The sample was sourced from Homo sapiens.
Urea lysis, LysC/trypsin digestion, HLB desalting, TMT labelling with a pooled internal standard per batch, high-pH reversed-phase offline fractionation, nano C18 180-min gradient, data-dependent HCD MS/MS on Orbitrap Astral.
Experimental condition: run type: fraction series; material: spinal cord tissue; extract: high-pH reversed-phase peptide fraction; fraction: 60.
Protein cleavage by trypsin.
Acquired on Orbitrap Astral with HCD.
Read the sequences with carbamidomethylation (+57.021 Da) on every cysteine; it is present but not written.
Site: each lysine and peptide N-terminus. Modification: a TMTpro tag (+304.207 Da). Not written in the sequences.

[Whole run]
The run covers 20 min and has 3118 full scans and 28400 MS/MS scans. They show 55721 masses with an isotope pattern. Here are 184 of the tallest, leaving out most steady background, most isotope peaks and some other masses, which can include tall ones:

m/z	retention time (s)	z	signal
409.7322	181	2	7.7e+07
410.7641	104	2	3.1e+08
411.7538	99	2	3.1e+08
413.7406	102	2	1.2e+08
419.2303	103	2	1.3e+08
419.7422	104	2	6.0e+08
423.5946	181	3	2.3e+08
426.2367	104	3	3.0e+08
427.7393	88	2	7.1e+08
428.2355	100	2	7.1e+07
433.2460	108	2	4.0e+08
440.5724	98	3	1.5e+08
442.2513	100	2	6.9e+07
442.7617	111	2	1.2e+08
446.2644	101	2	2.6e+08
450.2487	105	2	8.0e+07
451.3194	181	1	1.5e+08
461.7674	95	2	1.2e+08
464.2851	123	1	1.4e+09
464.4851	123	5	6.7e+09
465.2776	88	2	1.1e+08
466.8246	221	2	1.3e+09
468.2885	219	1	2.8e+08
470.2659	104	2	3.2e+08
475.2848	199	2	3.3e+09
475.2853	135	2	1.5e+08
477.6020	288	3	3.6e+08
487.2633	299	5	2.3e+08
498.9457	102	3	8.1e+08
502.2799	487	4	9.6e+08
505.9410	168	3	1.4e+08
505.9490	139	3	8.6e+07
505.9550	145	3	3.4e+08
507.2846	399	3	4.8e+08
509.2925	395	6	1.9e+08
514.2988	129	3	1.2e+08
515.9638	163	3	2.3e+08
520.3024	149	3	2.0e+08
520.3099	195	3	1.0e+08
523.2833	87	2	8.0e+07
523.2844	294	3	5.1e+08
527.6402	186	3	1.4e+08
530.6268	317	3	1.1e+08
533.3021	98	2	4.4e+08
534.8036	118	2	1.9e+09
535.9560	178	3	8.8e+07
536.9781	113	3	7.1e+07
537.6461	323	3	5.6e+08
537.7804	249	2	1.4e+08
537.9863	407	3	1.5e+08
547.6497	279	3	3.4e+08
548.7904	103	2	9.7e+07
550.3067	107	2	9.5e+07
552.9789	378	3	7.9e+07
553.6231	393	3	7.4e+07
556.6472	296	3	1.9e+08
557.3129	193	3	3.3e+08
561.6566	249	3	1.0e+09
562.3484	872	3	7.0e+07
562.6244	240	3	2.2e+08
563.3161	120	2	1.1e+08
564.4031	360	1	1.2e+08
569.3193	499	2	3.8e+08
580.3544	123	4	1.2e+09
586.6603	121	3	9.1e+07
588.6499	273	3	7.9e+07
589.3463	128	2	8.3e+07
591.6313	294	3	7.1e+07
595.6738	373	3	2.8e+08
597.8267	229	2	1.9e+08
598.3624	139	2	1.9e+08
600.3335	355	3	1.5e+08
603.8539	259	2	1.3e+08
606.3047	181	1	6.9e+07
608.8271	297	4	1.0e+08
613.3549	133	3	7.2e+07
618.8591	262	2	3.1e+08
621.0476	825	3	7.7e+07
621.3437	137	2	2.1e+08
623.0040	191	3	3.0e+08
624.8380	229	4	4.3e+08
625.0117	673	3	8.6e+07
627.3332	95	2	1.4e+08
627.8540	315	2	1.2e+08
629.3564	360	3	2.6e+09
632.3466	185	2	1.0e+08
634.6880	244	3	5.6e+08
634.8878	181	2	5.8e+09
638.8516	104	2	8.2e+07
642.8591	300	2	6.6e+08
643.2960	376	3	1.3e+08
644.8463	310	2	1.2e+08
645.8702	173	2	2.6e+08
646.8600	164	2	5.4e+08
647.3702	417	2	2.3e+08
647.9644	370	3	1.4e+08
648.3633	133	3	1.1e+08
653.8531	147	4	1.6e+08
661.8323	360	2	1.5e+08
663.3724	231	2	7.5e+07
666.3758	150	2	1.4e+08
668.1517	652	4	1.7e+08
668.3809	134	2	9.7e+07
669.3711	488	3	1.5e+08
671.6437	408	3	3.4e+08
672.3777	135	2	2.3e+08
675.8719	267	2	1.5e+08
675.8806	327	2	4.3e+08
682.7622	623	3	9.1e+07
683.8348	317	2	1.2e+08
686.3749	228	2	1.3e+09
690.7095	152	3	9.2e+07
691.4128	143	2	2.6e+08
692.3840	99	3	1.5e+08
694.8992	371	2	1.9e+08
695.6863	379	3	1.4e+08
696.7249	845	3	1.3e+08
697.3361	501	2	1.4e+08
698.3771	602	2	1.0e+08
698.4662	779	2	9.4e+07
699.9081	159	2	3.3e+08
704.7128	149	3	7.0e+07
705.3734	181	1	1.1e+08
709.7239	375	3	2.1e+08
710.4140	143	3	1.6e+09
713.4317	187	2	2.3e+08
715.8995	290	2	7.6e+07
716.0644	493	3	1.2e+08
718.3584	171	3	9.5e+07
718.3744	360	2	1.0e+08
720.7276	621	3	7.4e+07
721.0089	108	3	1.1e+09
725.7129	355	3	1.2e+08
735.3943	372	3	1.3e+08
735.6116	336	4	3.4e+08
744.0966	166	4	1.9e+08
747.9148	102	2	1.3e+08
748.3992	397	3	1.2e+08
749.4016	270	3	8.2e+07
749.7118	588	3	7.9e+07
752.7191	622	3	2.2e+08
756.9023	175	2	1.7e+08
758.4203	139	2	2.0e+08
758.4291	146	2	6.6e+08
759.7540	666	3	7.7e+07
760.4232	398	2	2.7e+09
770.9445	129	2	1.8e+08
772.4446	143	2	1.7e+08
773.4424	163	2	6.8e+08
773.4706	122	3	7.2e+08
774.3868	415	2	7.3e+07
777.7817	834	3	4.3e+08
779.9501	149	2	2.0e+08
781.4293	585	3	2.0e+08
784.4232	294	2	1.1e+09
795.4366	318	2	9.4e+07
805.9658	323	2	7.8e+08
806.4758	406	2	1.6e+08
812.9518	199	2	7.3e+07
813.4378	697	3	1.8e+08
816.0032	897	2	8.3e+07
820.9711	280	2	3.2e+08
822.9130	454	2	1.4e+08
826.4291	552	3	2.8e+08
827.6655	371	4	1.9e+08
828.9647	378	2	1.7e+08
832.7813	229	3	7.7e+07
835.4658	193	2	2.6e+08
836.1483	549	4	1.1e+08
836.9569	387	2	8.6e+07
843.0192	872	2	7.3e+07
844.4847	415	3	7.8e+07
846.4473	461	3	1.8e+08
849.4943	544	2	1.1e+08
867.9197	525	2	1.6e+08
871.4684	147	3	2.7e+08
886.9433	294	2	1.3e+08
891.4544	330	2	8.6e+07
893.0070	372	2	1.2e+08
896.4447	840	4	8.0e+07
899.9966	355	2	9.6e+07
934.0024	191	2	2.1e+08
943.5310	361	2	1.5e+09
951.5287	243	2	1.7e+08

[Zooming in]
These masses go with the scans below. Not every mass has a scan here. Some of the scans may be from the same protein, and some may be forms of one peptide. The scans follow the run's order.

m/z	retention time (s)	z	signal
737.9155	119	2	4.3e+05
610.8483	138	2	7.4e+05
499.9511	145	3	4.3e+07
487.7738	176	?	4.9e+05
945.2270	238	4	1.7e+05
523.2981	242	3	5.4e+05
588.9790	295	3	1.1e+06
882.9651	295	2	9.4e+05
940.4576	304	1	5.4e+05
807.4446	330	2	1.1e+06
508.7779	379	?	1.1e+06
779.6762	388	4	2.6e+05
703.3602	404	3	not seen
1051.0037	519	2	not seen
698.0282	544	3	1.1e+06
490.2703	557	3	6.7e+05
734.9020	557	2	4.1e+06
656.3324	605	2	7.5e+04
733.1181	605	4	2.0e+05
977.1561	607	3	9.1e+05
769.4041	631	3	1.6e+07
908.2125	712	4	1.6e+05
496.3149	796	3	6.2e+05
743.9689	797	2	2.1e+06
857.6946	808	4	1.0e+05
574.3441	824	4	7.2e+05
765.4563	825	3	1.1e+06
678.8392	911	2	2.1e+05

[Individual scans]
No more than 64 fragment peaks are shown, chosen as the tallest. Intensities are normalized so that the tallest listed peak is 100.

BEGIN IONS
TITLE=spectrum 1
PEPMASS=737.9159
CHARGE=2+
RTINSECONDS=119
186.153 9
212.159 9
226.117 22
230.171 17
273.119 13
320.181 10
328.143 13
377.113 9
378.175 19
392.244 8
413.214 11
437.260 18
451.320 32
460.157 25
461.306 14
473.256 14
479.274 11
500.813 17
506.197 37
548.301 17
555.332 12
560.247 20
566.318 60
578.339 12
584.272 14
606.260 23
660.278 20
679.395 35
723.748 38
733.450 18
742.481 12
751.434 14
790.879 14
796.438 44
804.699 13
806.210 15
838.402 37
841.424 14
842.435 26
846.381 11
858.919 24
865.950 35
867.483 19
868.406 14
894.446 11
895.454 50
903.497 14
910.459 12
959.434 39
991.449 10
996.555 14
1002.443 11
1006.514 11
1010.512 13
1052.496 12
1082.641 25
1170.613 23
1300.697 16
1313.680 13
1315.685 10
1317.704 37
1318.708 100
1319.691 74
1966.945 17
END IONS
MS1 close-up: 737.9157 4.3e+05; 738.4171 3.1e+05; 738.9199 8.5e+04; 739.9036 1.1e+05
Annotation: 392.244 b1, 451.320 y1, 479.274 b2, 548.301 b3-H2O, 566.318 b3, 679.395 b4, 796.438 y4, 895.454 b6, 996.555 y6, 1006.514 b7-H2O
Best candidate: SSSISEEK, probability 0.99

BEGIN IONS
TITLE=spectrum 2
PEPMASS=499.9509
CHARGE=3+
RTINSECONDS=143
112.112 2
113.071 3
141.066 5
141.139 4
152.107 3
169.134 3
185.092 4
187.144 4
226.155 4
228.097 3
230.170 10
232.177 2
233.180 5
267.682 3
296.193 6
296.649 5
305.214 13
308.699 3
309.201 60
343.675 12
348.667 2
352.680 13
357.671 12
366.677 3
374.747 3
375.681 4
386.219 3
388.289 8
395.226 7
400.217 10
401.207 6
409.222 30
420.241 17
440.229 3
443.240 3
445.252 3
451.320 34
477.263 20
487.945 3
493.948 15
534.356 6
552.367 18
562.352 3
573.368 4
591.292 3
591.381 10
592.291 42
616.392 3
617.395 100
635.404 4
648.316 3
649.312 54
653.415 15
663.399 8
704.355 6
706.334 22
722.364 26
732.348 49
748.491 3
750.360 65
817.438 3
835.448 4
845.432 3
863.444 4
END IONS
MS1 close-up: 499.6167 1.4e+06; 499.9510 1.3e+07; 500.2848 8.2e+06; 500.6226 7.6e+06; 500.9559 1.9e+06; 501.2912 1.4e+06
Annotation: 185.092 internal T[Dehydrated]T, 267.682 y2-H2O++, 305.214 cleaved tag, 309.201 y3-H2O++, 374.747 y4++, 420.241 b1, 451.320 y1, 477.263 b2, 493.948 parent-H2O+++, 534.356 y2-H2O, 552.367 y2, 592.291 b3, 617.395 y3-H2O, 635.404 y3, 649.312 b4, 722.364 a5, 732.348 b5-H2O, 748.491 y4, 750.360 b5, 835.448 a6, 845.432 b6-H2O, 863.444 b6
Best candidate: DGDGTIT[Dehydrated]TK, probability 0.75; DGDGTITT[Dehydrated]K, probability 0.10

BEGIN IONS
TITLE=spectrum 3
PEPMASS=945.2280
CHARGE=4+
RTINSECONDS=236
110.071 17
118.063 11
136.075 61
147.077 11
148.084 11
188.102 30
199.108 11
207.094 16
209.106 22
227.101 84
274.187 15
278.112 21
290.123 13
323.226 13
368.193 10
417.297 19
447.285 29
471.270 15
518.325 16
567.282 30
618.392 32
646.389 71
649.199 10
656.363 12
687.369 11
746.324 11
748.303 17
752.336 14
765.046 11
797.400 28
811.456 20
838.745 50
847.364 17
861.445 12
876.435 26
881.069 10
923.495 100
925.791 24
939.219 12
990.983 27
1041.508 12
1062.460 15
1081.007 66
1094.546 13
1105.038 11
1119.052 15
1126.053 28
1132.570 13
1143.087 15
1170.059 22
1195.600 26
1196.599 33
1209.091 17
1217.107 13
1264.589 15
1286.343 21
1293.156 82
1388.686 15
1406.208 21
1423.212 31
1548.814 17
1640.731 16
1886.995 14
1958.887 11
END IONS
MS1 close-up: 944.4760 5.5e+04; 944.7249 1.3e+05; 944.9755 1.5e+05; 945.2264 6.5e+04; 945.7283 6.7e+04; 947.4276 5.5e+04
Annotation: no ion series assigned
Best candidate: none found

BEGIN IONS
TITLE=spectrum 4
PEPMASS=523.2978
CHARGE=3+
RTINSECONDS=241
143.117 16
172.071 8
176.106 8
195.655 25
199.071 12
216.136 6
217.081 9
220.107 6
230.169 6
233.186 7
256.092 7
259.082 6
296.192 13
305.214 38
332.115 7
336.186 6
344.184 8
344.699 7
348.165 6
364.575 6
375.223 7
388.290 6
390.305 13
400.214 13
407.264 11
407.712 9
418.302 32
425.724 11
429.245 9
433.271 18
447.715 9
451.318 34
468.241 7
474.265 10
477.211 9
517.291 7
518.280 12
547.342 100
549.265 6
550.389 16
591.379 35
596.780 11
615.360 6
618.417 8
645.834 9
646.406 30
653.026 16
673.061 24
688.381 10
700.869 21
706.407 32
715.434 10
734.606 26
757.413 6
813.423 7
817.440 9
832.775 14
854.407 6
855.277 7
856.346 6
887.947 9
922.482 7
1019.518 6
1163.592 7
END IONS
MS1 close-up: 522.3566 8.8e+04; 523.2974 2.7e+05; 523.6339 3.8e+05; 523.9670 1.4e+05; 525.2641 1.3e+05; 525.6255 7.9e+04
Annotation: 256.092 internal DGT[Dehydrated], 296.192 y3++, 305.214 cleaved tag, 344.699 y4-H2O++, 390.305 a1, 418.302 b1, 451.318 y1, 517.291 parent-H2O+++, 547.342 b2, 591.379 y3, 618.417 a3, 646.406 b3, 706.407 y4, 715.434 b4-H2O, 817.440 y5-H2O, 922.482 y6
Best candidate: IEVSEDGT[Dehydrated]K, probability 0.85

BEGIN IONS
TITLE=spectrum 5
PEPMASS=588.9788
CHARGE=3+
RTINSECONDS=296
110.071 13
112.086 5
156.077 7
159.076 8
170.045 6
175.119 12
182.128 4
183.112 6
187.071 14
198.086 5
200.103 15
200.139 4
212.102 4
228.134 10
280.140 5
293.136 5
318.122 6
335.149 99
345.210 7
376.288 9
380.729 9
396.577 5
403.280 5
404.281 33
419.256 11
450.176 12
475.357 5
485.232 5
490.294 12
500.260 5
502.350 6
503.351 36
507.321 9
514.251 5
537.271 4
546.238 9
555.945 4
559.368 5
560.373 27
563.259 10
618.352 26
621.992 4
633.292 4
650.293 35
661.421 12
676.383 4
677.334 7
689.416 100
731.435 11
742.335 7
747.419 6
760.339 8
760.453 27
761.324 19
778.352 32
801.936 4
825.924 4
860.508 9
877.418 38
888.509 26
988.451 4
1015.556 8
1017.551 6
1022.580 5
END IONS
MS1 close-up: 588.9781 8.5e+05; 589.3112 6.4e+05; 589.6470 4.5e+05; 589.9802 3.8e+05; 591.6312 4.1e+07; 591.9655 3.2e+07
Annotation: 112.086 imm. R-NH3, 159.076 internal GE-CO, 175.119 y1, 187.071 internal GE, 200.103 internal AQ, 200.139 internal QV-CO, 228.134 internal QV, 318.122 y2-NH3, 335.149 y2, 376.288 a1, 404.281 b1, 450.176 y3, 475.357 a2, 503.351 b2, 546.238 y4-NH3, 560.373 b3, 563.259 y4, 650.293 y5, 661.421 a4, 689.416 b4, 760.339 y6-H2O, 760.453 b5, 761.324 y6-NH3, 778.352 y6, 877.418 y7, 888.509 b6, 988.451 y8-NH3
Best candidate: VVGEAQVQSLDCR, probability 0.99

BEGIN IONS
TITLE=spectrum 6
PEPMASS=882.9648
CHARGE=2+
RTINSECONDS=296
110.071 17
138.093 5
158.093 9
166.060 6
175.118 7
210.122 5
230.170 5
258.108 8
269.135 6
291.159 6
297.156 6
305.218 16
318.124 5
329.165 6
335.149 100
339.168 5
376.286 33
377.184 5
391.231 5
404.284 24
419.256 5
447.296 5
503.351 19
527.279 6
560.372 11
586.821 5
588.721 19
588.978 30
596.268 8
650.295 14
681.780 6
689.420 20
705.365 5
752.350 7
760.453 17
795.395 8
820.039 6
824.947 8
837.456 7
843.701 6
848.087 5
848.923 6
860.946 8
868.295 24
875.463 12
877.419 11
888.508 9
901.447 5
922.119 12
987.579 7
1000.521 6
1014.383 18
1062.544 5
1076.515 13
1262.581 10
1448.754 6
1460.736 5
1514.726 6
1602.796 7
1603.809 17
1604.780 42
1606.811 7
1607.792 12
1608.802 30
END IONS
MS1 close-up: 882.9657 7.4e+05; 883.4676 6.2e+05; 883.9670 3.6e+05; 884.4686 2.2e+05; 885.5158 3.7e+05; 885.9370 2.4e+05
Same neutral mass as scan 5, in a different charge state and at about the same time. Recurring here: that scan's b3, b4, b5, b6, y1, y2, y5 and y7.
Annotation: 158.093 y1-NH3, 175.118 y1, 258.108 internal GEA, 318.124 y2-NH3, 335.149 y2, 376.286 a1, 404.284 b1, 503.351 b2, 560.372 b3, 650.295 y5, 689.420 b4, 760.453 b5, 877.419 y7, 888.508 b6, 987.579 b7, 1076.515 y9, 1262.581 y11
Best candidate: VVGEAQVQSLDCR, probability 0.99

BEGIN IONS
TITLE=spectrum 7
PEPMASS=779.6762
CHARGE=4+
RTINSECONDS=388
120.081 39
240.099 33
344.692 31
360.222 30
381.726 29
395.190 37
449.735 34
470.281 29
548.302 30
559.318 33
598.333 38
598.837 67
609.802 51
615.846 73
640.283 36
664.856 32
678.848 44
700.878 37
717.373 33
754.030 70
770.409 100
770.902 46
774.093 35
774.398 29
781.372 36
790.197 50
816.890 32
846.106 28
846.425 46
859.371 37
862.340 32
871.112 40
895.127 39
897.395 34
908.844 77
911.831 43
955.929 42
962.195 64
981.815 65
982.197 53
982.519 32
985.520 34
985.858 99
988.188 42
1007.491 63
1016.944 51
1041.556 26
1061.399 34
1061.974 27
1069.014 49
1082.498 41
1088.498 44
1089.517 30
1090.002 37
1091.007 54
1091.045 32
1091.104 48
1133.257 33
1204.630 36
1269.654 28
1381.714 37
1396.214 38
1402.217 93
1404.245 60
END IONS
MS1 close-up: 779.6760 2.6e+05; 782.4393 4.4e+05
Annotation: 548.302 b2, 1007.491 b15++, 1091.045 b17-NH3++
Best candidate: ENQEPLRSPEVGDEEALRPLTK, probability 0.30

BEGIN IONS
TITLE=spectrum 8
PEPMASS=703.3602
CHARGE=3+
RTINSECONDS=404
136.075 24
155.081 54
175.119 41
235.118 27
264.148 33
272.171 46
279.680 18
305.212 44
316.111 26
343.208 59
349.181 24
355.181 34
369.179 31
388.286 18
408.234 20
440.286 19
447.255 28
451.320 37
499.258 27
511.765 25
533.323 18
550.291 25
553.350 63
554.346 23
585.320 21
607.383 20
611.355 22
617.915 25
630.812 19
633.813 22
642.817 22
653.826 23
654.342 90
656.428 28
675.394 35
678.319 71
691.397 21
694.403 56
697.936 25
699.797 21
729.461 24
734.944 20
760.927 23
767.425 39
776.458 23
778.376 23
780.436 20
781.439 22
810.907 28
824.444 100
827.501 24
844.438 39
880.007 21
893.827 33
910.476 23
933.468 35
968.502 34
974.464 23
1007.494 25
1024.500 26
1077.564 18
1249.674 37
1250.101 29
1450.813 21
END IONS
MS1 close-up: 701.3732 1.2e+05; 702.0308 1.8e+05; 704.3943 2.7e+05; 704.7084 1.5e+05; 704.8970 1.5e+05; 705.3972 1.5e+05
Annotation: 136.075 imm. Y, 175.119 y1, 272.171 y2, 305.212 cleaved tag, 343.208 y3, 369.179 internal GPVD, 440.286 a1, 553.350 y5, 633.813 y12-H2O++, 642.817 y12++, 654.342 b3, 767.425 b4, 780.436 y8-CH4SO, 824.444 b5, 844.438 y8, 1024.500 y10-CH4SO
Best candidate: YEGIGPVDESGM[Oxidation]PIAPR, probability 0.99

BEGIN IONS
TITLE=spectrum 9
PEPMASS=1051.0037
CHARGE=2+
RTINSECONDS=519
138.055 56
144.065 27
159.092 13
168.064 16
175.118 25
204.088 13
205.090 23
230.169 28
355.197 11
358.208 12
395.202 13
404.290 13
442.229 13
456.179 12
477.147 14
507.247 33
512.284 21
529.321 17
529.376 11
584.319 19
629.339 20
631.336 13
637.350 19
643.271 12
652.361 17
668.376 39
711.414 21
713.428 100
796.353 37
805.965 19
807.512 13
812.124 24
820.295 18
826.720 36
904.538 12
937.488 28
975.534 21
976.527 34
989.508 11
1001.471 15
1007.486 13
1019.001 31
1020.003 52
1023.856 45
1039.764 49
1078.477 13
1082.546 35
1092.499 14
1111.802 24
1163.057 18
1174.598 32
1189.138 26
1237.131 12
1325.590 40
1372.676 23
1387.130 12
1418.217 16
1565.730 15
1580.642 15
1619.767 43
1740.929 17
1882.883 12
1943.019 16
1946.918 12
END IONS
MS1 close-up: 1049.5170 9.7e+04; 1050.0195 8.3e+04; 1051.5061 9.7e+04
Annotation: 175.118 y1, 358.208 y3-NH3, 512.284 y5-NH3, 713.428 y7, 975.534 y9, 1019.001 parent-CH4SO++, 1565.730 b12-CH4SO
Best candidate: NLGCDM[Oxidation]DFDIAGPSIR, probability 0.45

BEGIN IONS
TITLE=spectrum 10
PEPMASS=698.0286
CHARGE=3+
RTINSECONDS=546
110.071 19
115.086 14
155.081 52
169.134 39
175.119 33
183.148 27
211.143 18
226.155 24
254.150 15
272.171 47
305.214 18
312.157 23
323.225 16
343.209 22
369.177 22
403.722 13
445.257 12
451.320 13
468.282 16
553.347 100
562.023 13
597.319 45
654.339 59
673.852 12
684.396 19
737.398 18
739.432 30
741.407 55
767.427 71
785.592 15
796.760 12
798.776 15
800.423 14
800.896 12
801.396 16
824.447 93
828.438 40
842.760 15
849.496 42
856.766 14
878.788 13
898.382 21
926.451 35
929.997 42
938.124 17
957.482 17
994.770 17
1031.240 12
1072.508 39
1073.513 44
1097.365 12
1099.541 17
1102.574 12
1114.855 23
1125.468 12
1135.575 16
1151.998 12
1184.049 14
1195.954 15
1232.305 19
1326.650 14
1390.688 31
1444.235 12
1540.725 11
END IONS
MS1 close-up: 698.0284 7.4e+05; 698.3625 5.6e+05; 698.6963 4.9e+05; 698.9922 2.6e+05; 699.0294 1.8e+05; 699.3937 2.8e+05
Relative to scan 8, this peptide measures about 15.99 Da lighter. Shared peaks include scan 8's b3, b4, b5, y1, y2, y3 and y5. Shifted by that mass: scan 8's y8 to 828.438.
Annotation: 155.081 internal GP, 175.119 y1, 183.148 internal PI-CO, 211.143 internal PI, 254.150 internal GPV, 272.171 y2, 305.214 cleaved tag, 312.157 internal PVD, 343.209 y3, 369.177 internal GPVD, 468.282 b1, 553.347 y5, 597.319 b2, 654.339 b3, 739.432 a4, 741.407 y7, 767.427 b4, 824.447 b5, 828.438 y8, 957.482 y9, 1072.508 y10, 1073.513 y10 isotope, 1390.688 b11-H2O
Best candidate: YEGIGPVDESGMPIAPR, probability 0.99

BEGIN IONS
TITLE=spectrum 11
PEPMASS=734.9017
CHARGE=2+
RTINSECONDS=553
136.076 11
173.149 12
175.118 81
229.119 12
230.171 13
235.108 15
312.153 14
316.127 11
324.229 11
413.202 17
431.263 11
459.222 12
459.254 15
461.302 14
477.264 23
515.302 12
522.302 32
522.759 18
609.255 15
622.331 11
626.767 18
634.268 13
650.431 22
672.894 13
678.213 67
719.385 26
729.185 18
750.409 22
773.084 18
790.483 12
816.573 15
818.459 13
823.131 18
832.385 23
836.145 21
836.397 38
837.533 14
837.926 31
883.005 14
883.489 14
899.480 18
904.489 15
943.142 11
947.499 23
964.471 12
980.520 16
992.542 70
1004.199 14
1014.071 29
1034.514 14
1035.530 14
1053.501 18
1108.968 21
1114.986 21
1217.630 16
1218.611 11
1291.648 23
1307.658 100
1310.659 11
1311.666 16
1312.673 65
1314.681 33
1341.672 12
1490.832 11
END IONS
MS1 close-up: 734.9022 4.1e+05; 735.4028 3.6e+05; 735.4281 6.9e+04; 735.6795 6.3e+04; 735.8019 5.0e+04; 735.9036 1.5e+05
Annotation: 175.118 y1, 459.254 b2-H2O, 477.264 b2, 522.302 y4, 719.385 b4, 750.409 y6, 818.459 b5, 947.499 b6, 992.542 y8
Best candidate: GDLEVELSFR, probability 0.99

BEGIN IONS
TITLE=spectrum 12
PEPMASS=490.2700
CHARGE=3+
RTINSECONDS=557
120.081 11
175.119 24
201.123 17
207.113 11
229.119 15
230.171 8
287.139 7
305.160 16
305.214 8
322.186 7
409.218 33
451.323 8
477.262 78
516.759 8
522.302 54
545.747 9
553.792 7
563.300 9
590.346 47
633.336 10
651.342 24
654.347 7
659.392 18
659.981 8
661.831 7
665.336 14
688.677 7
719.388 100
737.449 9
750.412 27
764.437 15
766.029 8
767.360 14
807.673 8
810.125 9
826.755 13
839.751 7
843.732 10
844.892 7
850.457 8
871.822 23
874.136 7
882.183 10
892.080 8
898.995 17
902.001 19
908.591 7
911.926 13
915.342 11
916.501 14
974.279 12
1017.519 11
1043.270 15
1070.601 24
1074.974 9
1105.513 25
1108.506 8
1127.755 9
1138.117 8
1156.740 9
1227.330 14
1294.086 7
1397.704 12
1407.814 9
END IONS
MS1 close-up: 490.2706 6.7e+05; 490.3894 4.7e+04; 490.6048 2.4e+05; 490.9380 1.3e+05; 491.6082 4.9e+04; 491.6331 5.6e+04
Same neutral mass as scan 11, in a different charge state and at about the same time. The peaks in common include scan 11's b2, b4, y1, y4 and y6.
Annotation: 120.081 imm. F, 175.119 y1, 201.123 internal LS, 229.119 internal DL, 305.160 y2-NH3, 305.214 cleaved tag, 322.186 y2, 409.218 y3, 477.262 b2, 522.302 y4, 590.346 b3, 633.336 y5-H2O, 651.342 y5, 719.388 b4, 750.412 y6
Best candidate: GDLEVELSFR, probability 0.99

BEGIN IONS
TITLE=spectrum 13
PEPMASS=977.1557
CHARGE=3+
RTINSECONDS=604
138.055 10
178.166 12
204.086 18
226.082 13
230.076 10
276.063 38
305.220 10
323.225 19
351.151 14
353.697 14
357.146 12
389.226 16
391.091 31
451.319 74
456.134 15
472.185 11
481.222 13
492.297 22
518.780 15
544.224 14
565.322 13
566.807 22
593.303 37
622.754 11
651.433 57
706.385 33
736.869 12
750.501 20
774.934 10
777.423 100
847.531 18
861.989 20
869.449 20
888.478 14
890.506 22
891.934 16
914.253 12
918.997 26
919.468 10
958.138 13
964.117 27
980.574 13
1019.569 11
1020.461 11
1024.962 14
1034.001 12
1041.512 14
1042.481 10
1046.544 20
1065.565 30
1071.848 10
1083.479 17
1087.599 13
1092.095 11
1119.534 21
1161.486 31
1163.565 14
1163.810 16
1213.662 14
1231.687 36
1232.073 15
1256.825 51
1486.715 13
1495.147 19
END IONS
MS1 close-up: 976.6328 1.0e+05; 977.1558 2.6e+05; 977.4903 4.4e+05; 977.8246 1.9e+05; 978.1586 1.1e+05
Annotation: 391.091 internal CDD, 451.319 y1, 593.303 b2, 651.433 y3, 706.385 b3, 750.501 y4, 777.423 b4, 890.506 b5, 1213.662 b8-H2O, 1231.687 b8
Best candidate: CQLALQNVCDDVDNDDVSLK, probability 0.90

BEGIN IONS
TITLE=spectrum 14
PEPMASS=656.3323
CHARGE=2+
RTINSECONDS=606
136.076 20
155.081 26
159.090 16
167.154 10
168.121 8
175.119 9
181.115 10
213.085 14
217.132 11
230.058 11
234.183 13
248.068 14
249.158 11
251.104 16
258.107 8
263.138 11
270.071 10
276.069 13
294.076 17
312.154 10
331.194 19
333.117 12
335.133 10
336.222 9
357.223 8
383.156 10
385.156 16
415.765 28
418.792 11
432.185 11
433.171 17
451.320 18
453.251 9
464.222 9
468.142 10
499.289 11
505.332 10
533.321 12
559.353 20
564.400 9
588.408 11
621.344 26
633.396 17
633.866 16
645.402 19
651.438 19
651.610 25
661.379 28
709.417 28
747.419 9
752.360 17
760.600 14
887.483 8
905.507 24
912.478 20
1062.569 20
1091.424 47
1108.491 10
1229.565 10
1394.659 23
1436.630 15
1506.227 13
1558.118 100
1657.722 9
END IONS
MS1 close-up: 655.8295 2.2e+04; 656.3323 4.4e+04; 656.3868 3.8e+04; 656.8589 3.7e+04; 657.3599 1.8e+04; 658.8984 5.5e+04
Annotation: 276.069 y2-H2O, 294.076 y2, 505.332 a2, 533.321 b2, 633.396 a3, 661.379 b3, 887.483 b5-H2O, 905.507 b5
Best candidate: LDQPFIDC, probability 0.45

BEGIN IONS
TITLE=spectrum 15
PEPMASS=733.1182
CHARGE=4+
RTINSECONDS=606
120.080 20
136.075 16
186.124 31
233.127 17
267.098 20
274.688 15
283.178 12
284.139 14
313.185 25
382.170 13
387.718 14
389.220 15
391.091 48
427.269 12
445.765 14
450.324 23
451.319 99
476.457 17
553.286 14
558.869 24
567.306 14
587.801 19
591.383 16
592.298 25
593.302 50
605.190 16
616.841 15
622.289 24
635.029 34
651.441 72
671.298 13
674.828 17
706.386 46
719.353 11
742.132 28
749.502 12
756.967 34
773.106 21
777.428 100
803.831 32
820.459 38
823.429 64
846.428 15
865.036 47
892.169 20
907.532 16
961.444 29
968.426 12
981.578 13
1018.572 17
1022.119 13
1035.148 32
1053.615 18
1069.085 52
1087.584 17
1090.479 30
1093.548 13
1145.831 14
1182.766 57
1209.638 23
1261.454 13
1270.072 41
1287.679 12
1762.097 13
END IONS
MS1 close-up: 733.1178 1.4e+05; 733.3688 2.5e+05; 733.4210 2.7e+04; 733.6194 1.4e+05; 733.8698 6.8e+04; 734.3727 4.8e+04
Same neutral mass as scan 13, at another charge and at about the same time. Recurring here: that scan's b2, b3, b4, y1 and y3.
Annotation: 391.091 internal CDD, 451.319 y1, 593.302 b2, 651.441 y3, 706.386 b3, 777.428 b4, 1018.572 b6, 1209.638 y8
Best candidate: CQLALQNVCDDVDNDDVSLK, probability 0.90

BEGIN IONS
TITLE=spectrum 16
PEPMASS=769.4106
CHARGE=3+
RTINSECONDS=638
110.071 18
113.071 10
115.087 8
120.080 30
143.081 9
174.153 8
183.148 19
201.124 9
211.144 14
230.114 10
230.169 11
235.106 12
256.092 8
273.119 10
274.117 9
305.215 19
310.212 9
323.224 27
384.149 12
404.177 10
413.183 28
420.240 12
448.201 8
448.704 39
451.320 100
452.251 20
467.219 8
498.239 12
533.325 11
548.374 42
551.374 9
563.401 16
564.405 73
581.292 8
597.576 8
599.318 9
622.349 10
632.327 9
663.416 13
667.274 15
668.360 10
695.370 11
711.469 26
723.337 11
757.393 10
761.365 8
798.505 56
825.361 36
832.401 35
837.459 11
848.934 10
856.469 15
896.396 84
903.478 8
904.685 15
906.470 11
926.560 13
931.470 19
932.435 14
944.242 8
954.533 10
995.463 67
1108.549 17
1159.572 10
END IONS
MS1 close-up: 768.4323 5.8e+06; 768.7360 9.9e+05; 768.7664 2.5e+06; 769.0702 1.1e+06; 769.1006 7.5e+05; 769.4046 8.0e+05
Annotation: 120.080 imm. F, 235.106 internal SF, 305.215 cleaved tag, 451.320 y1, 452.251 b1, 533.325 y7-NH3++, 564.405 y2, 581.292 b2, 711.469 y3, 761.365 b4-CH4SO, 798.505 y4, 825.361 b4, 832.401 b5-CH4SO, 896.396 b5, 926.560 y6, 931.470 b6-CH4SO, 995.463 b6, 1108.549 b7, 1159.572 b8-CH4SO
Best candidate: M[Oxidation]EDEAVLDRGASFLK at M+1, probability 0.90

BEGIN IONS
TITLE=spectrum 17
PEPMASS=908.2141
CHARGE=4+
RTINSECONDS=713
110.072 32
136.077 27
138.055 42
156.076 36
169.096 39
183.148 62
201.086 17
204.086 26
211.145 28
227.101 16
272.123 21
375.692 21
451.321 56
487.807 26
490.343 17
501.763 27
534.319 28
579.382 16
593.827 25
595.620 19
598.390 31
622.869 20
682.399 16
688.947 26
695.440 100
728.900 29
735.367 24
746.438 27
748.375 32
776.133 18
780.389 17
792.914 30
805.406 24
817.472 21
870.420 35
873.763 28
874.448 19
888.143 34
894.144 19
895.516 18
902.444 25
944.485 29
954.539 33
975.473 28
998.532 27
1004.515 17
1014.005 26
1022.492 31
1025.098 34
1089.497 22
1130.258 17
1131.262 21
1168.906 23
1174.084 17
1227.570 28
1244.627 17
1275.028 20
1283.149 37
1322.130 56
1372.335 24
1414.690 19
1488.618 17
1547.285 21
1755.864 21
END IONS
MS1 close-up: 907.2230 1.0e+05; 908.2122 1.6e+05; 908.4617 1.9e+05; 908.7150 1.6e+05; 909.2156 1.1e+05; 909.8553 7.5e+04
Annotation: 110.072 imm. H, 136.077 imm. Y, 272.123 internal AEA, 451.321 y1, 534.319 a2, 598.390 y2, 695.440 y3, 728.900 b10++, 746.438 b4, 792.914 b11++, 817.472 b5, 874.448 b12++, 895.516 y5, 954.539 b6, 1227.570 b18++
Best candidate: EQALAHPYLEQYYDPSDEPIAEAPFK, probability 0.90

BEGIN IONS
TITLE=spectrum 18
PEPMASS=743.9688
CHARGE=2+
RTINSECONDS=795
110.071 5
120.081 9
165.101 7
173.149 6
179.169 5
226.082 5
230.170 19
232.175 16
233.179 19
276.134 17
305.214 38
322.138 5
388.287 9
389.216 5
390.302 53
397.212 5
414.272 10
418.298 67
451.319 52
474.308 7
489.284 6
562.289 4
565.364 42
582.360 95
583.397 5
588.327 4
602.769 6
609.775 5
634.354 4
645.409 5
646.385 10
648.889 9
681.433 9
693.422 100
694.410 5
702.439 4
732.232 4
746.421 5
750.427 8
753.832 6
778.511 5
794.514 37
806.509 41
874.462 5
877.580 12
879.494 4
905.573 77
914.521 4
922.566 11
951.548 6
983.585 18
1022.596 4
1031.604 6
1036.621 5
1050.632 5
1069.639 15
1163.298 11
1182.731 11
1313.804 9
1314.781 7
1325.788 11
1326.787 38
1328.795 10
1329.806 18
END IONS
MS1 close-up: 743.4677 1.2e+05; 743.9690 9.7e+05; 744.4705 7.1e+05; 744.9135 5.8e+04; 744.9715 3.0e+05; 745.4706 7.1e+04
Annotation: 120.081 imm. F, 276.134 internal FQ, 305.214 cleaved tag, 389.216 internal FQL, 390.302 a1, 418.298 b1, 451.319 y1, 565.364 b2, 582.360 y2, 681.433 y3, 693.422 b3, 778.511 a4, 794.514 y4, 806.509 b4, 877.580 a5, 905.573 b5, 922.566 y5, 1036.621 b6, 1069.639 y6
Best candidate: LFQLVMK, probability 0.99

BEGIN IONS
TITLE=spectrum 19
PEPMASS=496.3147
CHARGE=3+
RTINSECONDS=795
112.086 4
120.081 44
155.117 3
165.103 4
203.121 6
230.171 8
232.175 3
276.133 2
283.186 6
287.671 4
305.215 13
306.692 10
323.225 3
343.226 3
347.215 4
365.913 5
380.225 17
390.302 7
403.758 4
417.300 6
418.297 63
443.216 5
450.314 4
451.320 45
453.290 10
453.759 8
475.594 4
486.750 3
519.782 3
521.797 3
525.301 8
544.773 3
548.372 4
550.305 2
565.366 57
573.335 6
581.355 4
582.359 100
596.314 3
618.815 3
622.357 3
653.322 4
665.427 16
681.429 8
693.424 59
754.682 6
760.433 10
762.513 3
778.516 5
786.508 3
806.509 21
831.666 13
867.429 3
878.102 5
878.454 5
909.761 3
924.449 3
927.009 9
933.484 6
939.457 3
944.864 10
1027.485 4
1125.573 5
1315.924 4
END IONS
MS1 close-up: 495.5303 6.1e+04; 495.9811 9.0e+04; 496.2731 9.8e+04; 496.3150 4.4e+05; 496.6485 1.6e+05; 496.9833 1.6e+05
Same neutral mass as scan 18, at another charge and at about the same time. Recurring here: scan 18's b1, b2, b3, b4, y1, y2 and y3.
Annotation: 120.081 imm. F, 276.133 internal FQ, 305.215 cleaved tag, 390.302 a1, 418.297 b1, 451.320 y1, 565.366 b2, 582.359 y2, 665.427 a3, 681.429 y3, 693.424 b3, 778.516 a4, 806.509 b4
Best candidate: LFQLVMK, probability 0.99

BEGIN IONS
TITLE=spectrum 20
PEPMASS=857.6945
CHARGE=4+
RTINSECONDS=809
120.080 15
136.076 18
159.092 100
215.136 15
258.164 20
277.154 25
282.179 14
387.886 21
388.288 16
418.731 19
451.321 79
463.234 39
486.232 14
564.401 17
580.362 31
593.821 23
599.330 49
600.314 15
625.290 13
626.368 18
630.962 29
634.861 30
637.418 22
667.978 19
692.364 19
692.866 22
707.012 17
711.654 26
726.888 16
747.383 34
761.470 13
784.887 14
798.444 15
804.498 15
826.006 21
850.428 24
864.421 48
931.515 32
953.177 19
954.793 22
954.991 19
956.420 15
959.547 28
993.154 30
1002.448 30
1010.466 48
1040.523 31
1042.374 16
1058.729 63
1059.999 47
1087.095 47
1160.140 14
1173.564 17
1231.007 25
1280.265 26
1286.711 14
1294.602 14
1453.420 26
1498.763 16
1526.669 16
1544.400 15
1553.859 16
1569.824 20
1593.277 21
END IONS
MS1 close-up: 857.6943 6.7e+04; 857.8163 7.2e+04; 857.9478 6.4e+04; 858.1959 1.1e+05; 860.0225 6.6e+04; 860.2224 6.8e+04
Annotation: 120.080 imm. F, 136.076 imm. Y, 451.321 y1, 564.401 y2, 599.330 b5++, 634.861 b6++, 692.364 b7++, 692.866 b7++ isotope, 864.421 b10++, 1010.466 b12++, 1059.999 b13++, 1498.763 b8
Best candidate: SKDEEADN[Deamidated]DNYEVLFNLEELK, probability 0.45; SKDEEADNDN[Deamidated]YEVLFNLEELK, probability 0.45

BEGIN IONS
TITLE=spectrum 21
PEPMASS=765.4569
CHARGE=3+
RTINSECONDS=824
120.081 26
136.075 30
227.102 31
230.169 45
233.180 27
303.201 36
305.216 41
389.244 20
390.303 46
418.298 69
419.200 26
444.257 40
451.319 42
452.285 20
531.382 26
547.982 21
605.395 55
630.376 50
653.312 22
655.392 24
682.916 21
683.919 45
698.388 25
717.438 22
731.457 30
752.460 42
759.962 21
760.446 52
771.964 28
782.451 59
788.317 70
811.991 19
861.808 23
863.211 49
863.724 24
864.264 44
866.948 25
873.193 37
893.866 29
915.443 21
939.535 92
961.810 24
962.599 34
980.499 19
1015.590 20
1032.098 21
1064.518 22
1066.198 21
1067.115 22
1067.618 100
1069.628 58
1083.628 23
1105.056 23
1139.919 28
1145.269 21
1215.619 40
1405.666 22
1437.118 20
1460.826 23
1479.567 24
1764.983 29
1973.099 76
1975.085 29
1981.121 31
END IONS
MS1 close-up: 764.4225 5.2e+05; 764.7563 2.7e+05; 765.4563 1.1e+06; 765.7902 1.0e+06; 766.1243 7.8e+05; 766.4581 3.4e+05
Annotation: 120.081 imm. F, 303.201 y3++, 305.216 cleaved tag, 390.303 a1, 418.298 b1, 451.319 y1, 531.382 b2, 605.395 y3, 731.457 b4, 752.460 y4, 771.964 b11++, 782.451 y11++, 962.599 y6
Best candidate: ILAEMLSNRPIFPGK, probability 0.99

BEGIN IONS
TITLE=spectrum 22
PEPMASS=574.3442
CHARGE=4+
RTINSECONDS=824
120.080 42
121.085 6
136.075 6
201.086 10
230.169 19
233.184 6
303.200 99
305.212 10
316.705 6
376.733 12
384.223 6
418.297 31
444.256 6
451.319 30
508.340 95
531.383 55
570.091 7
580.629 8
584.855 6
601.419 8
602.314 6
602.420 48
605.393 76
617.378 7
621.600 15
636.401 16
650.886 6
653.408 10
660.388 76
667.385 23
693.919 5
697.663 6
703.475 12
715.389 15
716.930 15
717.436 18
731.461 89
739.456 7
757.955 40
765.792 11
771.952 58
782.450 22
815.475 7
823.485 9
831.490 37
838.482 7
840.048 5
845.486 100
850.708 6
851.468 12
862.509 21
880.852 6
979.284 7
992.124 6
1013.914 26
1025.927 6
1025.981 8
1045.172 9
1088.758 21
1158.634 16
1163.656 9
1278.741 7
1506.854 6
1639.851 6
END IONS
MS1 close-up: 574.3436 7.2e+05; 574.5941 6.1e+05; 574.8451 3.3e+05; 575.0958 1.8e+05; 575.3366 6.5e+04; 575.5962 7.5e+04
The same neutral mass as scan 21, at another charge and at about the same time. Shared peaks include that scan's b1, b2, b4, b11++, y1, y3, y3++ and y11++.
Annotation: 120.080 imm. F, 121.085 imm. F isotope, 201.086 internal AE, 303.200 y3++, 305.212 cleaved tag, 376.733 y4++, 418.297 b1, 451.319 y1, 508.340 y2, 531.383 b2, 570.091 parent-NH3++++, 602.420 b3, 605.393 y3, 660.388 y9++, 716.930 y10++, 717.436 y10++ isotope, 731.461 b4, 771.952 b11++, 782.450 y11++, 845.486 b12++, 862.509 b5, 1158.634 b8-H2O
Best candidate: ILAEMLSNRPIFPGK, probability 0.99

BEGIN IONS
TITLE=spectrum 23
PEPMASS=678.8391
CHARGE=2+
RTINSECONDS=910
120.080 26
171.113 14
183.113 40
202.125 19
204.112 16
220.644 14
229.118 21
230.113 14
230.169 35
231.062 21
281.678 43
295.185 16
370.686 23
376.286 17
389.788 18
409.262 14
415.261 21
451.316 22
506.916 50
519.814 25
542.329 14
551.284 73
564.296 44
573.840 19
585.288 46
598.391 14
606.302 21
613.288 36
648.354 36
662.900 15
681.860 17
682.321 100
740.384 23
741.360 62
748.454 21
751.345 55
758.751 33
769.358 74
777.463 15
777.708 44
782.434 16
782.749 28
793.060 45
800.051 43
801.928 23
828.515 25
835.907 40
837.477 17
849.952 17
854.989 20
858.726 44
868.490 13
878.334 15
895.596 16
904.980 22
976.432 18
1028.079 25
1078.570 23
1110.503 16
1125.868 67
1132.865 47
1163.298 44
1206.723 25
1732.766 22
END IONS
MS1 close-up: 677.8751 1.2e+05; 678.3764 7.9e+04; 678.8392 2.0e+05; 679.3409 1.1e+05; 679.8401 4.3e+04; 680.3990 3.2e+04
Annotation: no ion series assigned
Best candidate: unknown

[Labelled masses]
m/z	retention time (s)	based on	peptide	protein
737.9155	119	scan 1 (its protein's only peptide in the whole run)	SSSISEEK	ACIN1 (rests on one peptide)
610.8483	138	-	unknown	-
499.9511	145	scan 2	DGDGTIT[Dehydrated]TK (site uncertain)	CALM1
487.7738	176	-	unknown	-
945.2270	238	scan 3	unknown	-
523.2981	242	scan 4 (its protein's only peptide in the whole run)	IEVSEDGT[Dehydrated]K	SERPINE2 (rests on one peptide)
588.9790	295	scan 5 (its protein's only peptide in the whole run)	VVGEAQVQSLDCR	IRF9 (rests on one peptide)
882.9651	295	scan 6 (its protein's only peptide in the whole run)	VVGEAQVQSLDCR	IRF9 (rests on one peptide)
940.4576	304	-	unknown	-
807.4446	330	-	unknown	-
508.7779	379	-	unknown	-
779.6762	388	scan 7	ENQEPLRSPEVGDEEALRPLTK (only a guess)	NES, if the peptide is right
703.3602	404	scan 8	YEGIGPVDESGM[Oxidation]PIAPR	SORBS3
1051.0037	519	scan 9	NLGCDM[Oxidation]DFDIAGPSIR (only a guess)	VDAC1, if the peptide is right
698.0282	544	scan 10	YEGIGPVDESGMPIAPR	SORBS3
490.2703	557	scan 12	GDLEVELSFR	SORBS3
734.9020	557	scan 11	GDLEVELSFR	SORBS3
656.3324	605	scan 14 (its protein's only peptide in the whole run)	LDQPFIDC (only a guess)	PREPL, if the peptide is right (rests on one peptide)
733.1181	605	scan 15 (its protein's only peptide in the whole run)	CQLALQNVCDDVDNDDVSLK	FTO (rests on one peptide)
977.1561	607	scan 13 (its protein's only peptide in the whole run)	CQLALQNVCDDVDNDDVSLK	FTO (rests on one peptide)
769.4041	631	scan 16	M[Oxidation]EDEAVLDRGASFLK at M+1	SLC4A4
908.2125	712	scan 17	EQALAHPYLEQYYDPSDEPIAEAPFK	MAPK1
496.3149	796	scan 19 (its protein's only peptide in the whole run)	LFQLVMK	WDR47 (rests on one peptide)
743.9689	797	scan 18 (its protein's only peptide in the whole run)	LFQLVMK	WDR47 (rests on one peptide)
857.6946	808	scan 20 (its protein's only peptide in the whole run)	SKDEEADN[Deamidated]DNYEVLFNLEELK (site uncertain)	PREPL (rests on one peptide)
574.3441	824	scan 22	ILAEMLSNRPIFPGK	MAPK1 (or a close relative)
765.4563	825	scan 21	ILAEMLSNRPIFPGK	MAPK1 (or a close relative)
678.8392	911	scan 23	unknown	-

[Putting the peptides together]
- Scans 8, 10, 11 and 12: 2 peptides of Vinexin (SORBS3, O60504). These scans cover residues 121-137 and 467-476 of its 671 residues.
- Scans 17, 21 and 22: 2 peptides of Mitogen-activated protein kinase 1 (MAPK1, P28482). These scans cover residues 217-231 and 305-330 of its 360 residues. 1 of the peptides could also come from a close relative.